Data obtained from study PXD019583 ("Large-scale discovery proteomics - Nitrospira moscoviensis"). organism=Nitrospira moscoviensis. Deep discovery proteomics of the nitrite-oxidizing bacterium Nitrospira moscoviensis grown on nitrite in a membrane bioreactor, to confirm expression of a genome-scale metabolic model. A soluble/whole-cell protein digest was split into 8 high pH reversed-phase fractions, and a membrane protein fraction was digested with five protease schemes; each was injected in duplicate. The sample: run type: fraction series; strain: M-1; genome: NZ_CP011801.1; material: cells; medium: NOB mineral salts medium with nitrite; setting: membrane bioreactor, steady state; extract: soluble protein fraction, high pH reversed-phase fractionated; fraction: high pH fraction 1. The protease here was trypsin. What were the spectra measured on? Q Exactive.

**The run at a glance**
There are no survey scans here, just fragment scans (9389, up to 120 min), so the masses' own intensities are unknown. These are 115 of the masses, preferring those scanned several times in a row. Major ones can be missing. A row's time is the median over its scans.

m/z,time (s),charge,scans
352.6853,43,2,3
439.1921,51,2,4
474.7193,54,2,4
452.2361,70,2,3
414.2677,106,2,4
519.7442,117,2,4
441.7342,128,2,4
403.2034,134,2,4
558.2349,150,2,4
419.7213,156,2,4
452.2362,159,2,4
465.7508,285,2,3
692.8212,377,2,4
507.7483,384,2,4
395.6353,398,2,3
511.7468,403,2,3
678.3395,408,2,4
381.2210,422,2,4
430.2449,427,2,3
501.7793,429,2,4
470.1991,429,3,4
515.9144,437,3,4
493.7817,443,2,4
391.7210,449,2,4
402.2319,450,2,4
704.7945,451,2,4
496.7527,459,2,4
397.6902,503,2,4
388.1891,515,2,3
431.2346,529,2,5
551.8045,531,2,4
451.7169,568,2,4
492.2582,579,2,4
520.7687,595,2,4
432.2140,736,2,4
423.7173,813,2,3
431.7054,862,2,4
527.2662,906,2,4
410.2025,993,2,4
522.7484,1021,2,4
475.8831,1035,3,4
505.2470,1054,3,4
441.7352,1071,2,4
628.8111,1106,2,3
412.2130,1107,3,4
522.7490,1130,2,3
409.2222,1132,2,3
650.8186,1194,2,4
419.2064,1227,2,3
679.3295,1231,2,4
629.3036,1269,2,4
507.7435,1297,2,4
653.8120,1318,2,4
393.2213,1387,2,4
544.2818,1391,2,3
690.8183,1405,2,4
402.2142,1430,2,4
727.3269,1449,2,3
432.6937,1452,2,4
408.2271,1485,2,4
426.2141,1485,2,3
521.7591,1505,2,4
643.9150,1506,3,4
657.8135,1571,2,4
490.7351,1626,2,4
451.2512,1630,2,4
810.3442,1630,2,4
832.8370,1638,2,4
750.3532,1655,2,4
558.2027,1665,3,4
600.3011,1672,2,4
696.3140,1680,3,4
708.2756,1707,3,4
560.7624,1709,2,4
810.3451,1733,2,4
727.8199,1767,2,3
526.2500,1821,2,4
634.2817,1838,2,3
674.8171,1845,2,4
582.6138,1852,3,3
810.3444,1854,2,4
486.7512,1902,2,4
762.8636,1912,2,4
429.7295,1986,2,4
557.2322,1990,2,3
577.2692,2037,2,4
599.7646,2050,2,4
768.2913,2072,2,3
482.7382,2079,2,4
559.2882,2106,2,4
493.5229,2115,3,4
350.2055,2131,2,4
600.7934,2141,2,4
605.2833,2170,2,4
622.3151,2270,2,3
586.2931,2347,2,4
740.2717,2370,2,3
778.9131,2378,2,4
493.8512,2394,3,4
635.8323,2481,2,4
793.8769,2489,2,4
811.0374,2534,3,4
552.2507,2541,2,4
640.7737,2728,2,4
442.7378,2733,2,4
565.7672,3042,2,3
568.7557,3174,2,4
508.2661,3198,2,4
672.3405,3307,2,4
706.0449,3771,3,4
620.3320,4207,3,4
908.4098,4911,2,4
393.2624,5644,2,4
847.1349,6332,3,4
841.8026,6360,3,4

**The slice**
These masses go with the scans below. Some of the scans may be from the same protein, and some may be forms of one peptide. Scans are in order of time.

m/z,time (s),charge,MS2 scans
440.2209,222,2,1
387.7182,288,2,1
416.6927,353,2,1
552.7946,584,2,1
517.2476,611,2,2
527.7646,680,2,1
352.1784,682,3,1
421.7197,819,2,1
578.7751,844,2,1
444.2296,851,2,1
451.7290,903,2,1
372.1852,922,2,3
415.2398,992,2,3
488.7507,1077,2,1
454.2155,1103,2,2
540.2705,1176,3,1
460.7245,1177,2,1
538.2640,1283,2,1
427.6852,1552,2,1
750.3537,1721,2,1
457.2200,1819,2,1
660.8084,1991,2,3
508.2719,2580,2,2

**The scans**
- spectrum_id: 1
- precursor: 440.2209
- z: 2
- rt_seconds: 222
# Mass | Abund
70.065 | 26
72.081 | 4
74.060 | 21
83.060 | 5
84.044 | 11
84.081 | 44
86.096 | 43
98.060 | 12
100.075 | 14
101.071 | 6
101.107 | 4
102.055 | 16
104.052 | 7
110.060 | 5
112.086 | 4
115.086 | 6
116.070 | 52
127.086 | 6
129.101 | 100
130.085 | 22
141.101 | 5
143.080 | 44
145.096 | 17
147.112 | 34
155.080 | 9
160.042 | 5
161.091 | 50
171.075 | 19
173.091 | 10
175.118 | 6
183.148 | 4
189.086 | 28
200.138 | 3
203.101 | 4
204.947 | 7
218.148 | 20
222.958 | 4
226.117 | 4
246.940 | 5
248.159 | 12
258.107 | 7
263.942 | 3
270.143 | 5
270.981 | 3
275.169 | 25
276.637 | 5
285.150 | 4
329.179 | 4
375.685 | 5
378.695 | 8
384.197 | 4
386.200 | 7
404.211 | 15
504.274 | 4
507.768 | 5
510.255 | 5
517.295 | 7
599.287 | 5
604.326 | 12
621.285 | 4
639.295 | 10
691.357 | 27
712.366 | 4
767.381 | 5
Annotated peaks: 147.11 -> y1, 218.15 -> y2, 275.17 -> y3, 404.21 -> y4, 517.30 -> y5, 604.33 -> y6, 691.36 -> y7, 189.09 -> b2, 129.10 -> y1-H2O, 130.09 -> y1-NH3, 200.14 -> y2-H2O, 386.20 -> y4-H2O, 171.08 -> b2-H2O, 258.11 -> b3-H2O, 161.09 -> a2, 74.06 -> T immonium, 84.04 -> E-H2O immonium, 84.08 -> K-NH3 immonium, 86.10 -> L/I immonium, 101.11 -> K immonium, 102.06 -> E immonium
Best candidate: STSSIEGAK
Certainty: 0.99

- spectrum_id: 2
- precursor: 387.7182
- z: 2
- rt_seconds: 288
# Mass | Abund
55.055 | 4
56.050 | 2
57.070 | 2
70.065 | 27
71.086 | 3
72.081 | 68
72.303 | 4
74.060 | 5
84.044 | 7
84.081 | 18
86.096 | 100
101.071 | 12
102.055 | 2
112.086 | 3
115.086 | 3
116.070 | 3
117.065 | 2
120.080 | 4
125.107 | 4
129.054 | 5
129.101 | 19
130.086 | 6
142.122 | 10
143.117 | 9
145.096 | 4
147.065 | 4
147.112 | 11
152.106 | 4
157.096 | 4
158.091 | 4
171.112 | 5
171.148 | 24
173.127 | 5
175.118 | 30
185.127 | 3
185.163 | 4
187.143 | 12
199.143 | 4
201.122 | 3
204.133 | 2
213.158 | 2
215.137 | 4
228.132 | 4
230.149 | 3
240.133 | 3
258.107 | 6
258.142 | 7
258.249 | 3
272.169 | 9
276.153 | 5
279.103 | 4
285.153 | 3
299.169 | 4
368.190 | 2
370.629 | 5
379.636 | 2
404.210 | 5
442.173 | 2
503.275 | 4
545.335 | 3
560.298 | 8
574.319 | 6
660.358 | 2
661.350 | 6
Annotated peaks: 147.11 -> y1, 276.15 -> y2, 404.21 -> y3, 503.28 -> y4, 560.30 -> y5, 661.35 -> y6, 215.14 -> b2, 129.10 -> y1-H2O, 130.09 -> y1-NH3, 258.14 -> y2-H2O, 187.14 -> a2, 157.10 -> internal GV, 228.13 -> internal VQ, 258.11 -> internal QE, 285.15 -> internal GVQ, 72.08 -> V immonium, 74.06 -> T immonium, 84.04 -> E-H2O immonium, 84.08 -> K-NH3 immonium, 86.10 -> L/I immonium, 101.07 -> Q immonium, 102.06 -> E immonium
Best candidate: LTGVQEK
Certainty: 0.95

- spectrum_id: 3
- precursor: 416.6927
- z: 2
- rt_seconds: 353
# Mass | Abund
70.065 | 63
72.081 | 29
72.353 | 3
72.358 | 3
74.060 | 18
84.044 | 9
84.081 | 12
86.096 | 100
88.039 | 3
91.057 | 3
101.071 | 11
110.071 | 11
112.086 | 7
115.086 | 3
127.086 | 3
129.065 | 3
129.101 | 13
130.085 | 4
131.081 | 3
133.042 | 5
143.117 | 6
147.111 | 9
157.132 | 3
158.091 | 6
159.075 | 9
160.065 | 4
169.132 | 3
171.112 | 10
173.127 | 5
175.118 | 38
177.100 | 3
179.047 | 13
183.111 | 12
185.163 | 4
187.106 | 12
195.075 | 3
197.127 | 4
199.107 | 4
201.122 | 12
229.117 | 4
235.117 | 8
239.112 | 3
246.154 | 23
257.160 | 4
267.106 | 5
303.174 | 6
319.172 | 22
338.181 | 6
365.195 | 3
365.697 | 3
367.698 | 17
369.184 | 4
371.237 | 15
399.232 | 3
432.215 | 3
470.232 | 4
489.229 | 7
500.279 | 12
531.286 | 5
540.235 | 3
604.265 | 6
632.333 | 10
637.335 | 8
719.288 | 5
Annotated peaks: 175.12 -> y1, 246.15 -> y2, 432.22 -> y4, 604.27 -> y6, 719.29 -> y7, 229.12 -> b2, 158.09 -> y1-NH3, 201.12 -> a2, 86.10 -> L/I immonium, 88.04 -> D immonium, 112.09 -> R-NH3 immonium
Best candidate: LDDGADAR
Certainty: 0.70

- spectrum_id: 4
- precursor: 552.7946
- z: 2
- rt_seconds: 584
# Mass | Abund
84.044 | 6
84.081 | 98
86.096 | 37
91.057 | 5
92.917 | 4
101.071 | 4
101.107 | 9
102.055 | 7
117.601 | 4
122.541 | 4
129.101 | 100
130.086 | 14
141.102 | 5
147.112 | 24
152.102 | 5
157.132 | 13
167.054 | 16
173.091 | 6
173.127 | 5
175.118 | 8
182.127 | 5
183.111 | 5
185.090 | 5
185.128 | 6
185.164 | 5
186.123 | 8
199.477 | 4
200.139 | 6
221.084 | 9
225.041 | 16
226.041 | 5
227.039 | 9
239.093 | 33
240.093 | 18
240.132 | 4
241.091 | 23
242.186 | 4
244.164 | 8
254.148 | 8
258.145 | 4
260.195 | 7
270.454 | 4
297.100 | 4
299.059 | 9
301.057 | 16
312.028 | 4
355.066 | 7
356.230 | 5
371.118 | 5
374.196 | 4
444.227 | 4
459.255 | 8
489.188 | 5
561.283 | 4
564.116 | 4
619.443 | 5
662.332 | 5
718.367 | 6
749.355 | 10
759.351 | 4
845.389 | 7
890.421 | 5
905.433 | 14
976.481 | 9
Annotated peaks: 147.11 -> y1, 260.20 -> y2, 561.28 -> y5, 662.33 -> y6, 749.36 -> y7, 905.43 -> y9, 976.48 -> y10, 200.14 -> b2, 356.23 -> b4, 845.39 -> b9, 129.10 -> y1-H2O, 130.09 -> y1-NH3, 242.19 -> y2-H2O, 444.23 -> y9-H2O 2+, 182.13 -> b2-H2O, 183.11 -> b2-NH3, 240.13 -> b3-NH3, 101.11 -> a1, 84.04 -> E-H2O immonium, 84.08 -> K-NH3 immonium, 86.10 -> L/I immonium, 102.06 -> E immonium
Best candidate: KAGVSTGDELK
Certainty: 0.99

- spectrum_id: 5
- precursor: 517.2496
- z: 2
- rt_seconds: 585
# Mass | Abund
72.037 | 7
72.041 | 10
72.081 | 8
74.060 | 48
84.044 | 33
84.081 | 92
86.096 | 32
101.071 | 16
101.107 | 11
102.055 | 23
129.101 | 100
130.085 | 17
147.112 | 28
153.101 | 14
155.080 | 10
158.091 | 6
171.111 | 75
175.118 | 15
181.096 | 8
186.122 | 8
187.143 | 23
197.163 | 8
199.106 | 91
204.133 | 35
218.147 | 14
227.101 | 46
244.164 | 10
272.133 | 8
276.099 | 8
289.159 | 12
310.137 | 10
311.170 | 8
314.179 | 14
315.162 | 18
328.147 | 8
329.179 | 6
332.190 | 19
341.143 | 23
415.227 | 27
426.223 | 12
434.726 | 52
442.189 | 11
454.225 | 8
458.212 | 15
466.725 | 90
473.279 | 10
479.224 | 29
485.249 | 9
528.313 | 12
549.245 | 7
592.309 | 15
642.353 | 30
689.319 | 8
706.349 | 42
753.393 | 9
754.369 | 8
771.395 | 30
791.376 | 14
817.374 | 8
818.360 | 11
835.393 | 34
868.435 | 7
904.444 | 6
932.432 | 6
Annotated peaks: 147.11 -> y1, 204.13 -> y2, 332.19 -> y3, 479.22 -> y4, 592.31 -> y5, 706.35 -> y6, 835.39 -> y7, 466.73 -> y8 2+, 199.11 -> b2, 328.15 -> b3, 442.19 -> b4, 129.10 -> y1-H2O, 130.09 -> y1-NH3, 186.12 -> y2-H2O, 314.18 -> y3-H2O, 315.16 -> y3-NH3, 415.23 -> y4-CH4SO, 528.31 -> y5-CH4SO, 642.35 -> y6-CH4SO, 689.32 -> y6-NH3, 771.40 -> y7-CH4SO, 817.37 -> y7-H2O, 818.36 -> y7-NH3, 434.73 -> y8-CH4SO 2+, 458.21 -> y8-NH3 2+, 181.10 -> b2-H2O, 310.14 -> b3-H2O, 74.06 -> a1, 171.11 -> a2, 485.25 -> precursor-CH4SO 2+, 227.10 -> internal PE, 276.10 -> internal M(ox)Q, 341.14 -> internal PEN, 454.23 -> internal PENI, 84.04 -> E-H2O immonium, 84.08 -> K-NH3 immonium, 86.10 -> L/I immonium, 101.07 -> Q immonium, 101.11 -> K immonium, 102.06 -> E immonium
Best candidate: TPENIM(ox)QGK
Certainty: 0.99

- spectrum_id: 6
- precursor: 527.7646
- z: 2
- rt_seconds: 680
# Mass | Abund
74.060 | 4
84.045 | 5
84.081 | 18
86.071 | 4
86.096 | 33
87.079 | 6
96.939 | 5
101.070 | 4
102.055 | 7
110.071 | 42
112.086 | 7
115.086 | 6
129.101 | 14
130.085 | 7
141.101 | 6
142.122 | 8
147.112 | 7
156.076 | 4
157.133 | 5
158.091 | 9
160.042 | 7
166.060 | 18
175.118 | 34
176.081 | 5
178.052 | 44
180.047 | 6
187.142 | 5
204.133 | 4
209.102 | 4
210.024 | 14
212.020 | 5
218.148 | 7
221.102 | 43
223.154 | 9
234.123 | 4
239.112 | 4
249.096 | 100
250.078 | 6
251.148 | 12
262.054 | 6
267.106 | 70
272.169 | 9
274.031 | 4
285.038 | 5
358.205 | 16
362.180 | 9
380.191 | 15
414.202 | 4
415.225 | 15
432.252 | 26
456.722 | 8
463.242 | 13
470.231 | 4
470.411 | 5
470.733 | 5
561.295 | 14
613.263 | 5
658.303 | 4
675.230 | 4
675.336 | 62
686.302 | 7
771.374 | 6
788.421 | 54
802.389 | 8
Annotated peaks: 175.12 -> y1, 432.25 -> y4, 561.30 -> y5, 675.34 -> y6, 788.42 -> y7, 463.24 -> y8 2+, 267.11 -> b2, 380.19 -> b3, 158.09 -> y1-NH3, 358.21 -> y3-NH3, 415.23 -> y4-NH3, 249.10 -> b2-H2O, 362.18 -> b3-H2O, 102.06 -> a1, 239.11 -> a2, 223.15 -> internal HI-CO, 251.15 -> internal HI, 84.05 -> E-H2O immonium, 86.10 -> L/I immonium, 110.07 -> H immonium, 112.09 -> R-NH3 immonium
Best candidate: EHINEGSIR
Certainty: 0.99

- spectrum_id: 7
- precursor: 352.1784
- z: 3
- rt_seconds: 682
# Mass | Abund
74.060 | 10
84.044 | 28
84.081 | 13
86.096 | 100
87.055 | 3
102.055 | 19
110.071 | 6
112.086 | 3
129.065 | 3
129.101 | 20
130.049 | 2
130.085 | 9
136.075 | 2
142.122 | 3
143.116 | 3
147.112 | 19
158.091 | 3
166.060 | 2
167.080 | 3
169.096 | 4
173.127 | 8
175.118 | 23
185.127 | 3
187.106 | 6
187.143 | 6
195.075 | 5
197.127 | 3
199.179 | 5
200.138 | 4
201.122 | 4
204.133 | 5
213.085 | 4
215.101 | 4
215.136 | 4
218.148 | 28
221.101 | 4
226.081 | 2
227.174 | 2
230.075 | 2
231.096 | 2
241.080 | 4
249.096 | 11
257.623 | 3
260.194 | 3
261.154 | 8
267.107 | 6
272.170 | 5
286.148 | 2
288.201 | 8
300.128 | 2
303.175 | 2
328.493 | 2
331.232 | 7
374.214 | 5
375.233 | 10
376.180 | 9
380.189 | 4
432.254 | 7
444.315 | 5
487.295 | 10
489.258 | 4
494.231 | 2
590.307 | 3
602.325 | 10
The same neutral mass as scan 6, at another charge and at about the same time. The peaks in common include scan 6's b2, b3, y1 and y4.
Annotated peaks: 175.12 -> y1, 288.20 -> y2, 375.23 -> y3, 432.25 -> y4, 267.11 -> b2, 380.19 -> b3, 494.23 -> b4, 158.09 -> y1-NH3, 249.10 -> b2-H2O, 102.06 -> a1, 84.04 -> E-H2O immonium, 86.10 -> L/I immonium, 87.06 -> N immonium, 110.07 -> H immonium, 112.09 -> R-NH3 immonium
Best candidate: EHINEGSIR
Certainty: 0.99

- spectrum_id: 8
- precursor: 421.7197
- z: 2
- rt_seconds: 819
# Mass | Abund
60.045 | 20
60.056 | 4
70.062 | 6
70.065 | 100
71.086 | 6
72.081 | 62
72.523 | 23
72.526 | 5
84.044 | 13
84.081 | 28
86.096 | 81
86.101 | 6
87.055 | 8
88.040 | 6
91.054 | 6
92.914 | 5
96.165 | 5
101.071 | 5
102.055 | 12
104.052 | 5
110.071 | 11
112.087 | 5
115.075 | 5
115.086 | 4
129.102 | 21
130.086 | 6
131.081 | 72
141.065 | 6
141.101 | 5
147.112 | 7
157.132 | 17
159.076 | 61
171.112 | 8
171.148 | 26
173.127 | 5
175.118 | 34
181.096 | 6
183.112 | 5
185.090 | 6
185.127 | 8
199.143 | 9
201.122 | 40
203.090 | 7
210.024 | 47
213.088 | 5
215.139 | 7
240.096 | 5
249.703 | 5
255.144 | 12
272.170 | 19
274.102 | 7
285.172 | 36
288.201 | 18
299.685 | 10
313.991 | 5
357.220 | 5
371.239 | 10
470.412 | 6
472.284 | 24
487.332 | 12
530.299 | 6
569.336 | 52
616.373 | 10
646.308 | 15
Annotated peaks: 175.12 -> y1, 272.17 -> y2, 371.24 -> y3, 472.28 -> y4, 569.34 -> y5, 285.17 -> y5 2+, 159.08 -> b2, 274.10 -> b3, 255.14 -> y2-NH3, 141.07 -> b2-H2O, 60.05 -> a1, 131.08 -> a2, 173.13 -> internal TV-CO, 183.11 -> internal TV-H2O, 201.12 -> internal TV, 70.07 -> P immonium, 72.08 -> V immonium, 88.04 -> D immonium, 112.09 -> R-NH3 immonium
Best candidate: SADPTVPR
Certainty: 0.99

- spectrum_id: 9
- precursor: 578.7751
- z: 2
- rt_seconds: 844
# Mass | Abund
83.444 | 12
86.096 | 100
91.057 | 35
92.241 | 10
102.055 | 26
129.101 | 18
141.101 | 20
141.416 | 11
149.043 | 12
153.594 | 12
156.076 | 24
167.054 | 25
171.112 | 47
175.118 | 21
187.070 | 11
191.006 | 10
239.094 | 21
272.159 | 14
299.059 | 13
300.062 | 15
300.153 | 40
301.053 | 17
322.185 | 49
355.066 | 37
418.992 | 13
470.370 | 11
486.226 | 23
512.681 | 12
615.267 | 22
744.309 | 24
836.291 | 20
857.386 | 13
Annotated peaks: 156.08 -> y1, 486.23 -> y4, 615.27 -> y5, 744.31 -> y6, 857.39 -> y7, 171.11 -> b2, 300.15 -> b3, 272.16 -> a3, 187.07 -> internal GE, 86.10 -> L/I immonium, 102.06 -> E immonium
Best candidate: LGEIEEDKSH
Certainty: 0.99

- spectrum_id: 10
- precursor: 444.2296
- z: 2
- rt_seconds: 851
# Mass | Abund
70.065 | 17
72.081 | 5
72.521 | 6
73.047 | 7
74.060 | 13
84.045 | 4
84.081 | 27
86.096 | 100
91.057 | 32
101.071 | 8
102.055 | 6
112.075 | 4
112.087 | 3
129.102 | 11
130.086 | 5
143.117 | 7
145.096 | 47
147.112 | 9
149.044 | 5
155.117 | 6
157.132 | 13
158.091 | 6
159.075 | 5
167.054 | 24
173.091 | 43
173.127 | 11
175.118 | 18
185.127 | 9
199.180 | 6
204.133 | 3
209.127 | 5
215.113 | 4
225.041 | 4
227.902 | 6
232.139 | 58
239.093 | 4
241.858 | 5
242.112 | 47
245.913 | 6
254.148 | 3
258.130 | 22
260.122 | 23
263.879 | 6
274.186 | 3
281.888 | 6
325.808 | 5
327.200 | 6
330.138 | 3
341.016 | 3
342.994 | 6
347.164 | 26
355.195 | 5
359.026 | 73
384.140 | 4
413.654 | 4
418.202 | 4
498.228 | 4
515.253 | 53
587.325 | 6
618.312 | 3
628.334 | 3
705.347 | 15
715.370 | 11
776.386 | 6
Annotated peaks: 175.12 -> y1, 232.14 -> y2, 347.16 -> y3, 418.20 -> y4, 515.25 -> y5, 258.13 -> y5 2+, 628.33 -> y6, 715.37 -> y7, 173.09 -> b2, 260.12 -> b3, 158.09 -> y1-NH3, 215.11 -> y2-NH3, 330.14 -> y3-NH3, 498.23 -> y5-NH3, 242.11 -> b3-H2O, 355.20 -> b4-H2O, 74.06 -> a1, 145.10 -> a2, 159.08 -> internal AS, 70.07 -> P immonium, 86.10 -> L/I immonium, 112.09 -> R-NH3 immonium
Best candidate: TASIPAN(deam)GR
Certainty: 0.99

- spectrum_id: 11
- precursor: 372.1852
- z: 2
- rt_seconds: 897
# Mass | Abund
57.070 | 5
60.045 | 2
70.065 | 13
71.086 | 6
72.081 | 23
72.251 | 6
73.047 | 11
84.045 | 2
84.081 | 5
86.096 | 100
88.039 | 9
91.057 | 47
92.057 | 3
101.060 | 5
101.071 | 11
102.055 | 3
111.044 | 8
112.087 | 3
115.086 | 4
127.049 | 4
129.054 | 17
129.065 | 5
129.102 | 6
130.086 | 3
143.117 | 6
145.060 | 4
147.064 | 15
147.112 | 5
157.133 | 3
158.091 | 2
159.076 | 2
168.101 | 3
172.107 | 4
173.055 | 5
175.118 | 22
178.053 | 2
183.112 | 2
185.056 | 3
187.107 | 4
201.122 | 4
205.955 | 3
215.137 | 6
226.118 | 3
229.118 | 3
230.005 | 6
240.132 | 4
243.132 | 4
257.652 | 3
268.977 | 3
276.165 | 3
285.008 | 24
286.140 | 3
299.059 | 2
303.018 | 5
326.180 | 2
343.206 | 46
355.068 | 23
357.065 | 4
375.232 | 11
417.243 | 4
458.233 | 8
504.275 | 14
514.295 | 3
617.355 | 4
Annotated peaks: no assignments
Best candidate: unassigned

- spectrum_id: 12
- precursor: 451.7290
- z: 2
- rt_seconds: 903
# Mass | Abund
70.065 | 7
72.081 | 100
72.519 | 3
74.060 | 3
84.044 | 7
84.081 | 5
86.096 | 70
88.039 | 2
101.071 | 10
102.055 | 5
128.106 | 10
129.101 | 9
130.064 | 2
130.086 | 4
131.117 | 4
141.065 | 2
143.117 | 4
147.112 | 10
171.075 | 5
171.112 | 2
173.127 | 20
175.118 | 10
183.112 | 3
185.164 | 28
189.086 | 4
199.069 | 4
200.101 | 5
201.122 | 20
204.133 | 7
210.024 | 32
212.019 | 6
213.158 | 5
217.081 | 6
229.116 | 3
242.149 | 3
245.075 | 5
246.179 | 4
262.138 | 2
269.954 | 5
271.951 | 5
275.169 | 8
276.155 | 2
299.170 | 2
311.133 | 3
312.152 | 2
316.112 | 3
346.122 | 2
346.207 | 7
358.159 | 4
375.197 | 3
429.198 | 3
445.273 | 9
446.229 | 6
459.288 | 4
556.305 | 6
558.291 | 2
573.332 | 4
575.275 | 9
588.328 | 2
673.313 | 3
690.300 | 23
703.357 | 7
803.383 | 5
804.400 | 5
Annotated peaks: 175.12 -> y1, 375.20 -> y3, 446.23 -> y4, 575.28 -> y5, 690.30 -> y6, 803.38 -> y7, 213.16 -> b2, 185.16 -> a2, 201.12 -> internal LD-CO, 217.08 -> internal DE-CO, 229.12 -> internal LD, 245.08 -> internal DE, 316.11 -> internal DEA, 358.16 -> internal LDE, 429.20 -> internal LDEA, 72.08 -> V immonium, 84.04 -> E-H2O immonium, 86.10 -> L/I immonium, 88.04 -> D immonium, 102.06 -> E immonium
Best candidate: VLDEAAER
Certainty: 0.99

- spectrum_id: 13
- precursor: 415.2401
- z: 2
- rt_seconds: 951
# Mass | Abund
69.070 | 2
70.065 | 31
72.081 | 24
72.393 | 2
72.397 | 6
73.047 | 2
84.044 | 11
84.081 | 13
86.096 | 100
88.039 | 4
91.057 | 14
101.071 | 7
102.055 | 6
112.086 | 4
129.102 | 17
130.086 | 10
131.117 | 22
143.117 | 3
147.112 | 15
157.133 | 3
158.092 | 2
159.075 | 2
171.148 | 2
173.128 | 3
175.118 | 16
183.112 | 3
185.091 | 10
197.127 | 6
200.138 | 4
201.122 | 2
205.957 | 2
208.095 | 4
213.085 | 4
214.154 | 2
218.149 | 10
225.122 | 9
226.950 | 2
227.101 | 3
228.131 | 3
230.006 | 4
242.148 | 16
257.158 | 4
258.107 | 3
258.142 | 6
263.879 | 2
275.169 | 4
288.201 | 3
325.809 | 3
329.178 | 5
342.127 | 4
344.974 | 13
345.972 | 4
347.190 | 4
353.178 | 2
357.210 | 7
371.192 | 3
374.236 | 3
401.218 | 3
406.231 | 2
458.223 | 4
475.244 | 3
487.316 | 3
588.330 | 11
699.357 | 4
Annotated peaks: 147.11 -> y1, 218.15 -> y2, 347.19 -> y3, 475.24 -> y4, 588.33 -> y5, 242.15 -> b2, 129.10 -> y1-H2O, 130.09 -> y1-NH3, 200.14 -> y2-H2O, 201.12 -> y2-NH3, 329.18 -> y3-H2O, 458.22 -> y4-NH3, 699.36 -> y6-NH3, 225.12 -> b2-NH3, 214.15 -> a2, 406.23 -> precursor-H2O 2+, 353.18 -> internal LQE-H2O, 371.19 -> internal LQE, 84.04 -> E-H2O immonium, 84.08 -> K-NH3 immonium, 86.10 -> L/I immonium, 101.07 -> Q immonium, 102.06 -> E immonium
Best candidate: LQLQEAK
Certainty: 0.99

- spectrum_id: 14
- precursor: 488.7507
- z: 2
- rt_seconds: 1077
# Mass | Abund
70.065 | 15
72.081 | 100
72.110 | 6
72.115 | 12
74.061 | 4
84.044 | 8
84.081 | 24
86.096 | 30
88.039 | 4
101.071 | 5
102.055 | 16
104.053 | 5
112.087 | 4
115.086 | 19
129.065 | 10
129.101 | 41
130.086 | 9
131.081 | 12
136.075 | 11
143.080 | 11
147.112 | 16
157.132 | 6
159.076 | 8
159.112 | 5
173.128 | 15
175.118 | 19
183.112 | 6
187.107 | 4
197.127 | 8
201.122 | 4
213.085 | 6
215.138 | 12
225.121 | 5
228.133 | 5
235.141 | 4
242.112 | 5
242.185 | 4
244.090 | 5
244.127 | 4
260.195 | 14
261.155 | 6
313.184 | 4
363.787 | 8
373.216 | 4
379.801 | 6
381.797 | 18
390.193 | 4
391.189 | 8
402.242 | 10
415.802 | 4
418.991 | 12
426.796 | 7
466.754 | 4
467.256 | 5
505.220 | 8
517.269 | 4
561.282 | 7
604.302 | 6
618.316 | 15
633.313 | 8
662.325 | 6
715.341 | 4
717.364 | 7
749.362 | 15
Against scan 4, the neutral mass is about 128.09 Da lighter. The peaks in common include that scan's y1, y2, y5, y6 and y7.
Annotated peaks: 147.11 -> y1, 260.20 -> y2, 561.28 -> y5, 662.33 -> y6, 749.36 -> y7, 129.07 -> b2, 228.13 -> b3, 129.10 -> y1-H2O, 130.09 -> y1-NH3, 242.19 -> y2-H2O, 101.07 -> a2, 244.13 -> internal GVS, 72.08 -> V immonium, 74.06 -> T immonium, 84.04 -> E-H2O immonium, 84.08 -> K-NH3 immonium, 86.10 -> L/I immonium, 88.04 -> D immonium, 102.06 -> E immonium
Best candidate: AGVSTGDELK
Certainty: 0.85

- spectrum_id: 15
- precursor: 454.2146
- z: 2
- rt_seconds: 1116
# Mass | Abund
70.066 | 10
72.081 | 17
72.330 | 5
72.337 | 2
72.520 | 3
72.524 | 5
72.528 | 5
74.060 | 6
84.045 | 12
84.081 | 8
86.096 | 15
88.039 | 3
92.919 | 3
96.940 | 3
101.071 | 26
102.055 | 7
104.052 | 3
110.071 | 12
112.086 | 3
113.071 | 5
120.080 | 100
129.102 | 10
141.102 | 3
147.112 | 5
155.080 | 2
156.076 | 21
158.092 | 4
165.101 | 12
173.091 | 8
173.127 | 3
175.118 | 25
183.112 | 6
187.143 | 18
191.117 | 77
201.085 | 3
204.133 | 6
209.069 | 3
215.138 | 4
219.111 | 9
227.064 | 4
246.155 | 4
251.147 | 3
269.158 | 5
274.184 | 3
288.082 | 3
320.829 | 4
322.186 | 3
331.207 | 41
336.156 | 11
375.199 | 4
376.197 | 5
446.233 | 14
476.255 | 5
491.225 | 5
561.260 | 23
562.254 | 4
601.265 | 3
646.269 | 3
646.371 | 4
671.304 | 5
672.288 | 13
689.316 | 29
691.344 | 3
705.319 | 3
Annotated peaks: 175.12 -> y1, 274.18 -> y2, 331.21 -> y3, 446.23 -> y4, 561.26 -> y5, 689.32 -> y6, 219.11 -> b2, 158.09 -> y1-NH3, 671.30 -> y6-H2O, 672.29 -> y6-NH3, 336.16 -> y6-H2O 2+, 191.12 -> a2, 288.08 -> internal DDG, 72.08 -> V immonium, 84.05 -> Q-NH3 immonium, 88.04 -> D immonium, 101.07 -> Q immonium, 112.09 -> R-NH3 immonium, 120.08 -> F immonium
Best candidate: AFQDDGVR
Certainty: 0.99

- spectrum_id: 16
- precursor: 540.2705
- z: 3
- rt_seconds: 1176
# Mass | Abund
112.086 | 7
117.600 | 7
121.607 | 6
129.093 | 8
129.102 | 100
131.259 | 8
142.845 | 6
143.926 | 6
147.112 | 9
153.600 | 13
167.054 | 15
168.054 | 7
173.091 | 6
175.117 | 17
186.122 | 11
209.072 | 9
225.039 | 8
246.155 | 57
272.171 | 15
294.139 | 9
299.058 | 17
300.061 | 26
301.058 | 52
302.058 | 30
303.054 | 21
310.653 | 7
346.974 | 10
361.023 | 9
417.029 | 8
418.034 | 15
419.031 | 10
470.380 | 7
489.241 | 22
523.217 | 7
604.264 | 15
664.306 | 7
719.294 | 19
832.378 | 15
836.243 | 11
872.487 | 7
Annotated peaks: 175.12 -> y1, 246.16 -> y2, 489.24 -> y5, 604.26 -> y6, 719.29 -> y7, 832.38 -> y8, 112.09 -> R-NH3 immonium
Best candidate: TGKGDSLKLDDGADAR
Certainty: 0.90

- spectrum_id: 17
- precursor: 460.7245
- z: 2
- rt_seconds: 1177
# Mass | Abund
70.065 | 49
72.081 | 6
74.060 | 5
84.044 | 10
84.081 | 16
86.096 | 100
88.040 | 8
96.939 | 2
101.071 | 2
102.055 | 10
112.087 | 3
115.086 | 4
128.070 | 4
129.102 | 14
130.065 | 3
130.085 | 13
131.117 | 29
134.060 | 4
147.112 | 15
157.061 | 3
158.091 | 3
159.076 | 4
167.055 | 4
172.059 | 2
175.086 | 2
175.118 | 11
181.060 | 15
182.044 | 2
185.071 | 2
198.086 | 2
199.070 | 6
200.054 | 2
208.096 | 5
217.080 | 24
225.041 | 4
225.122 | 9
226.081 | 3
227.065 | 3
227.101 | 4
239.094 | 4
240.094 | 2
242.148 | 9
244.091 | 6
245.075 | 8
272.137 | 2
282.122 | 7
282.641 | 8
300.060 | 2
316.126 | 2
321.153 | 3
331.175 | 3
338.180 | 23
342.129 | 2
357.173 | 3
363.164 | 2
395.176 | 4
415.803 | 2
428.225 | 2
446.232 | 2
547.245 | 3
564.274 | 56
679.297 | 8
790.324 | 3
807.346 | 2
Annotated peaks: 175.12 -> y1, 338.18 -> y2, 564.27 -> y4, 282.64 -> y4 2+, 679.30 -> y5, 242.15 -> b2, 357.17 -> b3, 158.09 -> y1-NH3, 321.15 -> y2-NH3, 547.25 -> y4-NH3, 790.32 -> y6-NH3, 395.18 -> y6-H2O 2+, 225.12 -> b2-NH3, 227.10 -> internal PE, 244.09 -> internal QD, 342.13 -> internal DPE, 70.07 -> P immonium, 84.04 -> E-H2O immonium, 86.10 -> L/I immonium, 88.04 -> D immonium, 101.07 -> Q immonium, 102.06 -> E immonium, 112.09 -> R-NH3 immonium
Best candidate: LQDPEYR
Certainty: 0.85

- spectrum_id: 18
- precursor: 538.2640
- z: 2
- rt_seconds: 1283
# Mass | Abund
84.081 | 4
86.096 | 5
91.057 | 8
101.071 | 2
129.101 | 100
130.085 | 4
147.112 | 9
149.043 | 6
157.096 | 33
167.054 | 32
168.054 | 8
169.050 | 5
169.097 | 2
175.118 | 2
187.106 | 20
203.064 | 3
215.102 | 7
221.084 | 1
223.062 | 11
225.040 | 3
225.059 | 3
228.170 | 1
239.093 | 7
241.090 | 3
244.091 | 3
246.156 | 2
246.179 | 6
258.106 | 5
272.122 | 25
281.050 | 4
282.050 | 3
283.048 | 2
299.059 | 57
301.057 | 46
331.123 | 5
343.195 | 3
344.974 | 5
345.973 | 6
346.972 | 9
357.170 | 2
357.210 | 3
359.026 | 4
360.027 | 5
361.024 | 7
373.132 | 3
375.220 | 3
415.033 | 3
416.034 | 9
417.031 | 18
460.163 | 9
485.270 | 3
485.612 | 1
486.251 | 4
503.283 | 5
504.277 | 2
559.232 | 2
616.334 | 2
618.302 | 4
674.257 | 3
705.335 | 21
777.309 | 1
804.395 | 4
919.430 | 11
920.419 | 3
Annotated peaks: 147.11 -> y1, 246.18 -> y2, 375.22 -> y3, 503.28 -> y4, 618.30 -> y5, 705.34 -> y6, 804.40 -> y7, 919.43 -> y8, 157.10 -> b2, 272.12 -> b3, 130.09 -> y1-NH3, 228.17 -> y2-H2O, 357.21 -> y3-H2O, 485.27 -> y4-H2O, 486.25 -> y4-NH3, 129.10 -> a2, 331.12 -> internal SDQ, 373.13 -> internal DQE, 460.16 -> internal SDQE, 84.08 -> K-NH3 immonium, 101.07 -> Q immonium
Best candidate: GVDVSDQEVK
Certainty: 0.99

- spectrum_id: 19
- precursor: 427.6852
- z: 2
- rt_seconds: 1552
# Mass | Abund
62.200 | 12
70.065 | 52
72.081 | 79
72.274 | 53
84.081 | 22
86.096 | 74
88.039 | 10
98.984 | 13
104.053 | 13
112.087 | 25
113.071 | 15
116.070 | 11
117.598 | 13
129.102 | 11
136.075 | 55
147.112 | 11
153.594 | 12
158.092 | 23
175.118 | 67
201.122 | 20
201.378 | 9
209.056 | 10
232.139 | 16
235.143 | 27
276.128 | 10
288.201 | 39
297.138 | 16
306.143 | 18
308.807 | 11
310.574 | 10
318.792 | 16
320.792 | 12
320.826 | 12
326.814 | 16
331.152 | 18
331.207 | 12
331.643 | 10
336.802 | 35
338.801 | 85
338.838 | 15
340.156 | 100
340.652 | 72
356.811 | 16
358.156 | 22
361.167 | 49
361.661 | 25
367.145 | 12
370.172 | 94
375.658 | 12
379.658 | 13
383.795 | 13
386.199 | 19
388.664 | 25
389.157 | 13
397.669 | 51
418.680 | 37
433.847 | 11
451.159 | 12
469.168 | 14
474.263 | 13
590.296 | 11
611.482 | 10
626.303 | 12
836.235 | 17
Annotated peaks: no assignments
Best candidate: no confident match

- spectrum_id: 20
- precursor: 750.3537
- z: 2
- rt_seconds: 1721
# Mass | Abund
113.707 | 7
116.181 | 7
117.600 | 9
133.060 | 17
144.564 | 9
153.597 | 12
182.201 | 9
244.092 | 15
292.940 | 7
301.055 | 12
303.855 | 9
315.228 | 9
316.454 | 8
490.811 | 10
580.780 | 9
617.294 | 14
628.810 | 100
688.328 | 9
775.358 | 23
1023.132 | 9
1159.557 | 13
Annotated peaks: 617.29 -> y5, 688.33 -> y6, 775.36 -> y7, 1159.56 -> y11, 628.81 -> y12 2+, 244.09 -> b2
Best candidate: DQPPSSLSAGEQQR
Certainty: 0.90

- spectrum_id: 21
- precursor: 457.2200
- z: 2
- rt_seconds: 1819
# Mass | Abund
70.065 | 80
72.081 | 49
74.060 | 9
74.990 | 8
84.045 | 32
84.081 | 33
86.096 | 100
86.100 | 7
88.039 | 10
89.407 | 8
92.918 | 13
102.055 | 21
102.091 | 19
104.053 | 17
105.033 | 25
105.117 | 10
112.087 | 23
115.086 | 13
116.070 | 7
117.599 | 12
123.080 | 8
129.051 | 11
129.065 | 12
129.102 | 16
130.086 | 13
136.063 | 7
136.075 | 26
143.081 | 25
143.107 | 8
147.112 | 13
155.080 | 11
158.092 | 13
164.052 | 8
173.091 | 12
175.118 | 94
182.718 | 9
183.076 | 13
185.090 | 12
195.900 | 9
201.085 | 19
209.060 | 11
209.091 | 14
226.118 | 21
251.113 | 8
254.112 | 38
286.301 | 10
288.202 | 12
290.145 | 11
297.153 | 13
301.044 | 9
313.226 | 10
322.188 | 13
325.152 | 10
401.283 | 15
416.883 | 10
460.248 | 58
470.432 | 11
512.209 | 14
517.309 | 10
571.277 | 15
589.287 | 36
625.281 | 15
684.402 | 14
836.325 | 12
Annotated peaks: 175.12 -> y1, 290.15 -> y2, 460.25 -> y4, 589.29 -> y5, 183.08 -> b2, 254.11 -> b3, 325.15 -> b4, 158.09 -> y1-NH3, 571.28 -> y5-H2O, 84.05 -> a1, 155.08 -> a2, 226.12 -> a3, 297.15 -> a4, 86.10 -> L/I immonium, 88.04 -> D immonium, 102.06 -> E immonium, 112.09 -> R-NH3 immonium
Best candidate: (pyro)-QAAAEGLDR
Certainty: 0.99

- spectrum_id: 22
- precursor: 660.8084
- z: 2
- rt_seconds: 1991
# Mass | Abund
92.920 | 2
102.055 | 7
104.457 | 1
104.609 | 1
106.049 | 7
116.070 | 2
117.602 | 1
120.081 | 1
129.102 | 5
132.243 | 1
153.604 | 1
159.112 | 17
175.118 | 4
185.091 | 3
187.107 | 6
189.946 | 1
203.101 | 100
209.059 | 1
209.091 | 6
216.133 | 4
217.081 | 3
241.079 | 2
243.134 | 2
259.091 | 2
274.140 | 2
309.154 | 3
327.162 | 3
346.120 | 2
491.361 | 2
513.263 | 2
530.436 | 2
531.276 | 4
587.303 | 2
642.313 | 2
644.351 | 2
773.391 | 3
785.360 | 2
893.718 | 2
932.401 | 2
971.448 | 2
Annotated peaks: 106.05 -> y1, 203.10 -> y2, 187.11 -> b2, 274.14 -> b3, 531.28 -> b5, 644.35 -> b6, 773.39 -> b7, 185.09 -> y2-H2O, 513.26 -> b5-H2O, 159.11 -> a2, 216.13 -> internal SK, 217.08 -> internal ES, 241.08 -> internal EE-H2O, 243.13 -> internal EL, 259.09 -> internal EE, 346.12 -> internal ESE, 102.06 -> E immonium
Best candidate: SVSKELESEEPS
Certainty: 0.99

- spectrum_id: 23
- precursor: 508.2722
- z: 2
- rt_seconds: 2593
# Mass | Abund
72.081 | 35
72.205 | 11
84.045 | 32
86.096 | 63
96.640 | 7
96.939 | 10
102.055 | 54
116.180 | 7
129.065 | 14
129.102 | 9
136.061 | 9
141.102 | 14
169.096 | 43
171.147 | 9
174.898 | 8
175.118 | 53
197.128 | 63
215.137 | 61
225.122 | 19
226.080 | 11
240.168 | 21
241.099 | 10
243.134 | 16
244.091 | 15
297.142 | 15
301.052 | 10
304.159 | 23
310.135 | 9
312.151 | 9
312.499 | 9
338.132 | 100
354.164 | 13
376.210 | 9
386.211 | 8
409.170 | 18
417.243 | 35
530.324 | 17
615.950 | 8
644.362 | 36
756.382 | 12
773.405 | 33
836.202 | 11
Annotated peaks: 175.12 -> y1, 304.16 -> y2, 417.24 -> y3, 530.32 -> y4, 644.36 -> y5, 773.41 -> y6, 243.13 -> b2, 756.38 -> y6-NH3, 225.12 -> b2-H2O, 354.16 -> b3-H2O, 102.06 -> a1, 215.14 -> a2, 226.08 -> internal EN-H2O, 244.09 -> internal EN, 84.05 -> E-H2O immonium, 86.10 -> L/I immonium
Best candidate: ELENIIER
Certainty: 0.95

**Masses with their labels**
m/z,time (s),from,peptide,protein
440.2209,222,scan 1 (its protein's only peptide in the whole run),STSSIEGAK,rplR (rests on one peptide)
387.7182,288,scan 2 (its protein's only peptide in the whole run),LTGVQEK,vapB (rests on one peptide)
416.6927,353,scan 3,LDDGADAR (uncertain),"C-methyltransferase (A0A0K2GGB2), if the peptide is right"
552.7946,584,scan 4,KAGVSTGDELK,DUF192 domain-containing protein (A0A0K2GIS7)
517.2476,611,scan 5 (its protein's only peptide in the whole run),TPENIM(ox)QGK,Putative Cytochrome c (A0A0K2G8B3) (rests on one peptide)
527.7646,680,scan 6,EHINEGSIR,C-methyltransferase (A0A0K2GGB2)
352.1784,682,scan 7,EHINEGSIR,C-methyltransferase (A0A0K2GGB2)
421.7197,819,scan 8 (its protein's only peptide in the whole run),SADPTVPR,Lipoprotein (A0A0K2G9C8) (rests on one peptide)
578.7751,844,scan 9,LGEIEEDKSH,zraR
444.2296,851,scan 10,TASIPAN(deam)GR,"UDP-2,3-diacylglucosamine pyrophosphatase (A0A0K2GH48)"
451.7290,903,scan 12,VLDEAAER,zraR
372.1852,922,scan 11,unlabelled,-
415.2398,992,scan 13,LQLQEAK,Putative Peptidylprolyl isomerase (A0A0K2GJ80)
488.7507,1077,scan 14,AGVSTGDELK,DUF192 domain-containing protein (A0A0K2GIS7)
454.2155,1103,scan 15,AFQDDGVR,"UDP-2,3-diacylglucosamine pyrophosphatase (A0A0K2GH48)"
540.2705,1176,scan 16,TGKGDSLKLDDGADAR,C-methyltransferase (A0A0K2GGB2)
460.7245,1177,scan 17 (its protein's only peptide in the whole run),LQDPEYR,Cytochrome c domain-containing protein (A0A0K2GH44) (rests on one peptide)
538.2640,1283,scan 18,GVDVSDQEVK,Putative Peptidylprolyl isomerase (A0A0K2GJ80)
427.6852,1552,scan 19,unlabelled,-
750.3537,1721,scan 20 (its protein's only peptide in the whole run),DQPPSSLSAGEQQR,ftsE (rests on one peptide)
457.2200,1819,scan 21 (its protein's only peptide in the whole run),(pyro)-QAAAEGLDR,kbl (rests on one peptide)
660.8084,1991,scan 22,SVSKELESEEPS,lpxA
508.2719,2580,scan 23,ELENIIER,zraR

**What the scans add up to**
- Scans 4 and 14: 2 peptides of DUF192 domain-containing protein (NITMOv2_4489, A0A0K2GIS7). These scans cover residues 155-165 of its 170 residues.
- Scans 6, 7 and 16: 2 peptides of C-methyltransferase (NITMOv2_3502, A0A0K2GGB2). These scans cover residues 253-261 and 267-282 of its 425 residues. Scan 3 may belong here too.
- Scans 9, 12 and 23: 3 peptides of Transcriptional regulatory protein ZraR (zraR, A0A0K2GHG5). These scans cover residues 367-374, 402-409 and 450-459 of its 459 residues.
- Scans 10 and 15: 2 peptides of UDP-2,3-diacylglucosamine pyrophosphatase (NITMOv2_3535, A0A0K2GH48). These scans cover residues 2-10 and 69-76 of its 280 residues.
- Scans 13 and 18: 2 peptides of Putative Peptidylprolyl isomerase (NITMOv2_4629, A0A0K2GJ80). These scans cover residues 100-106 and 109-118 of its 325 residues.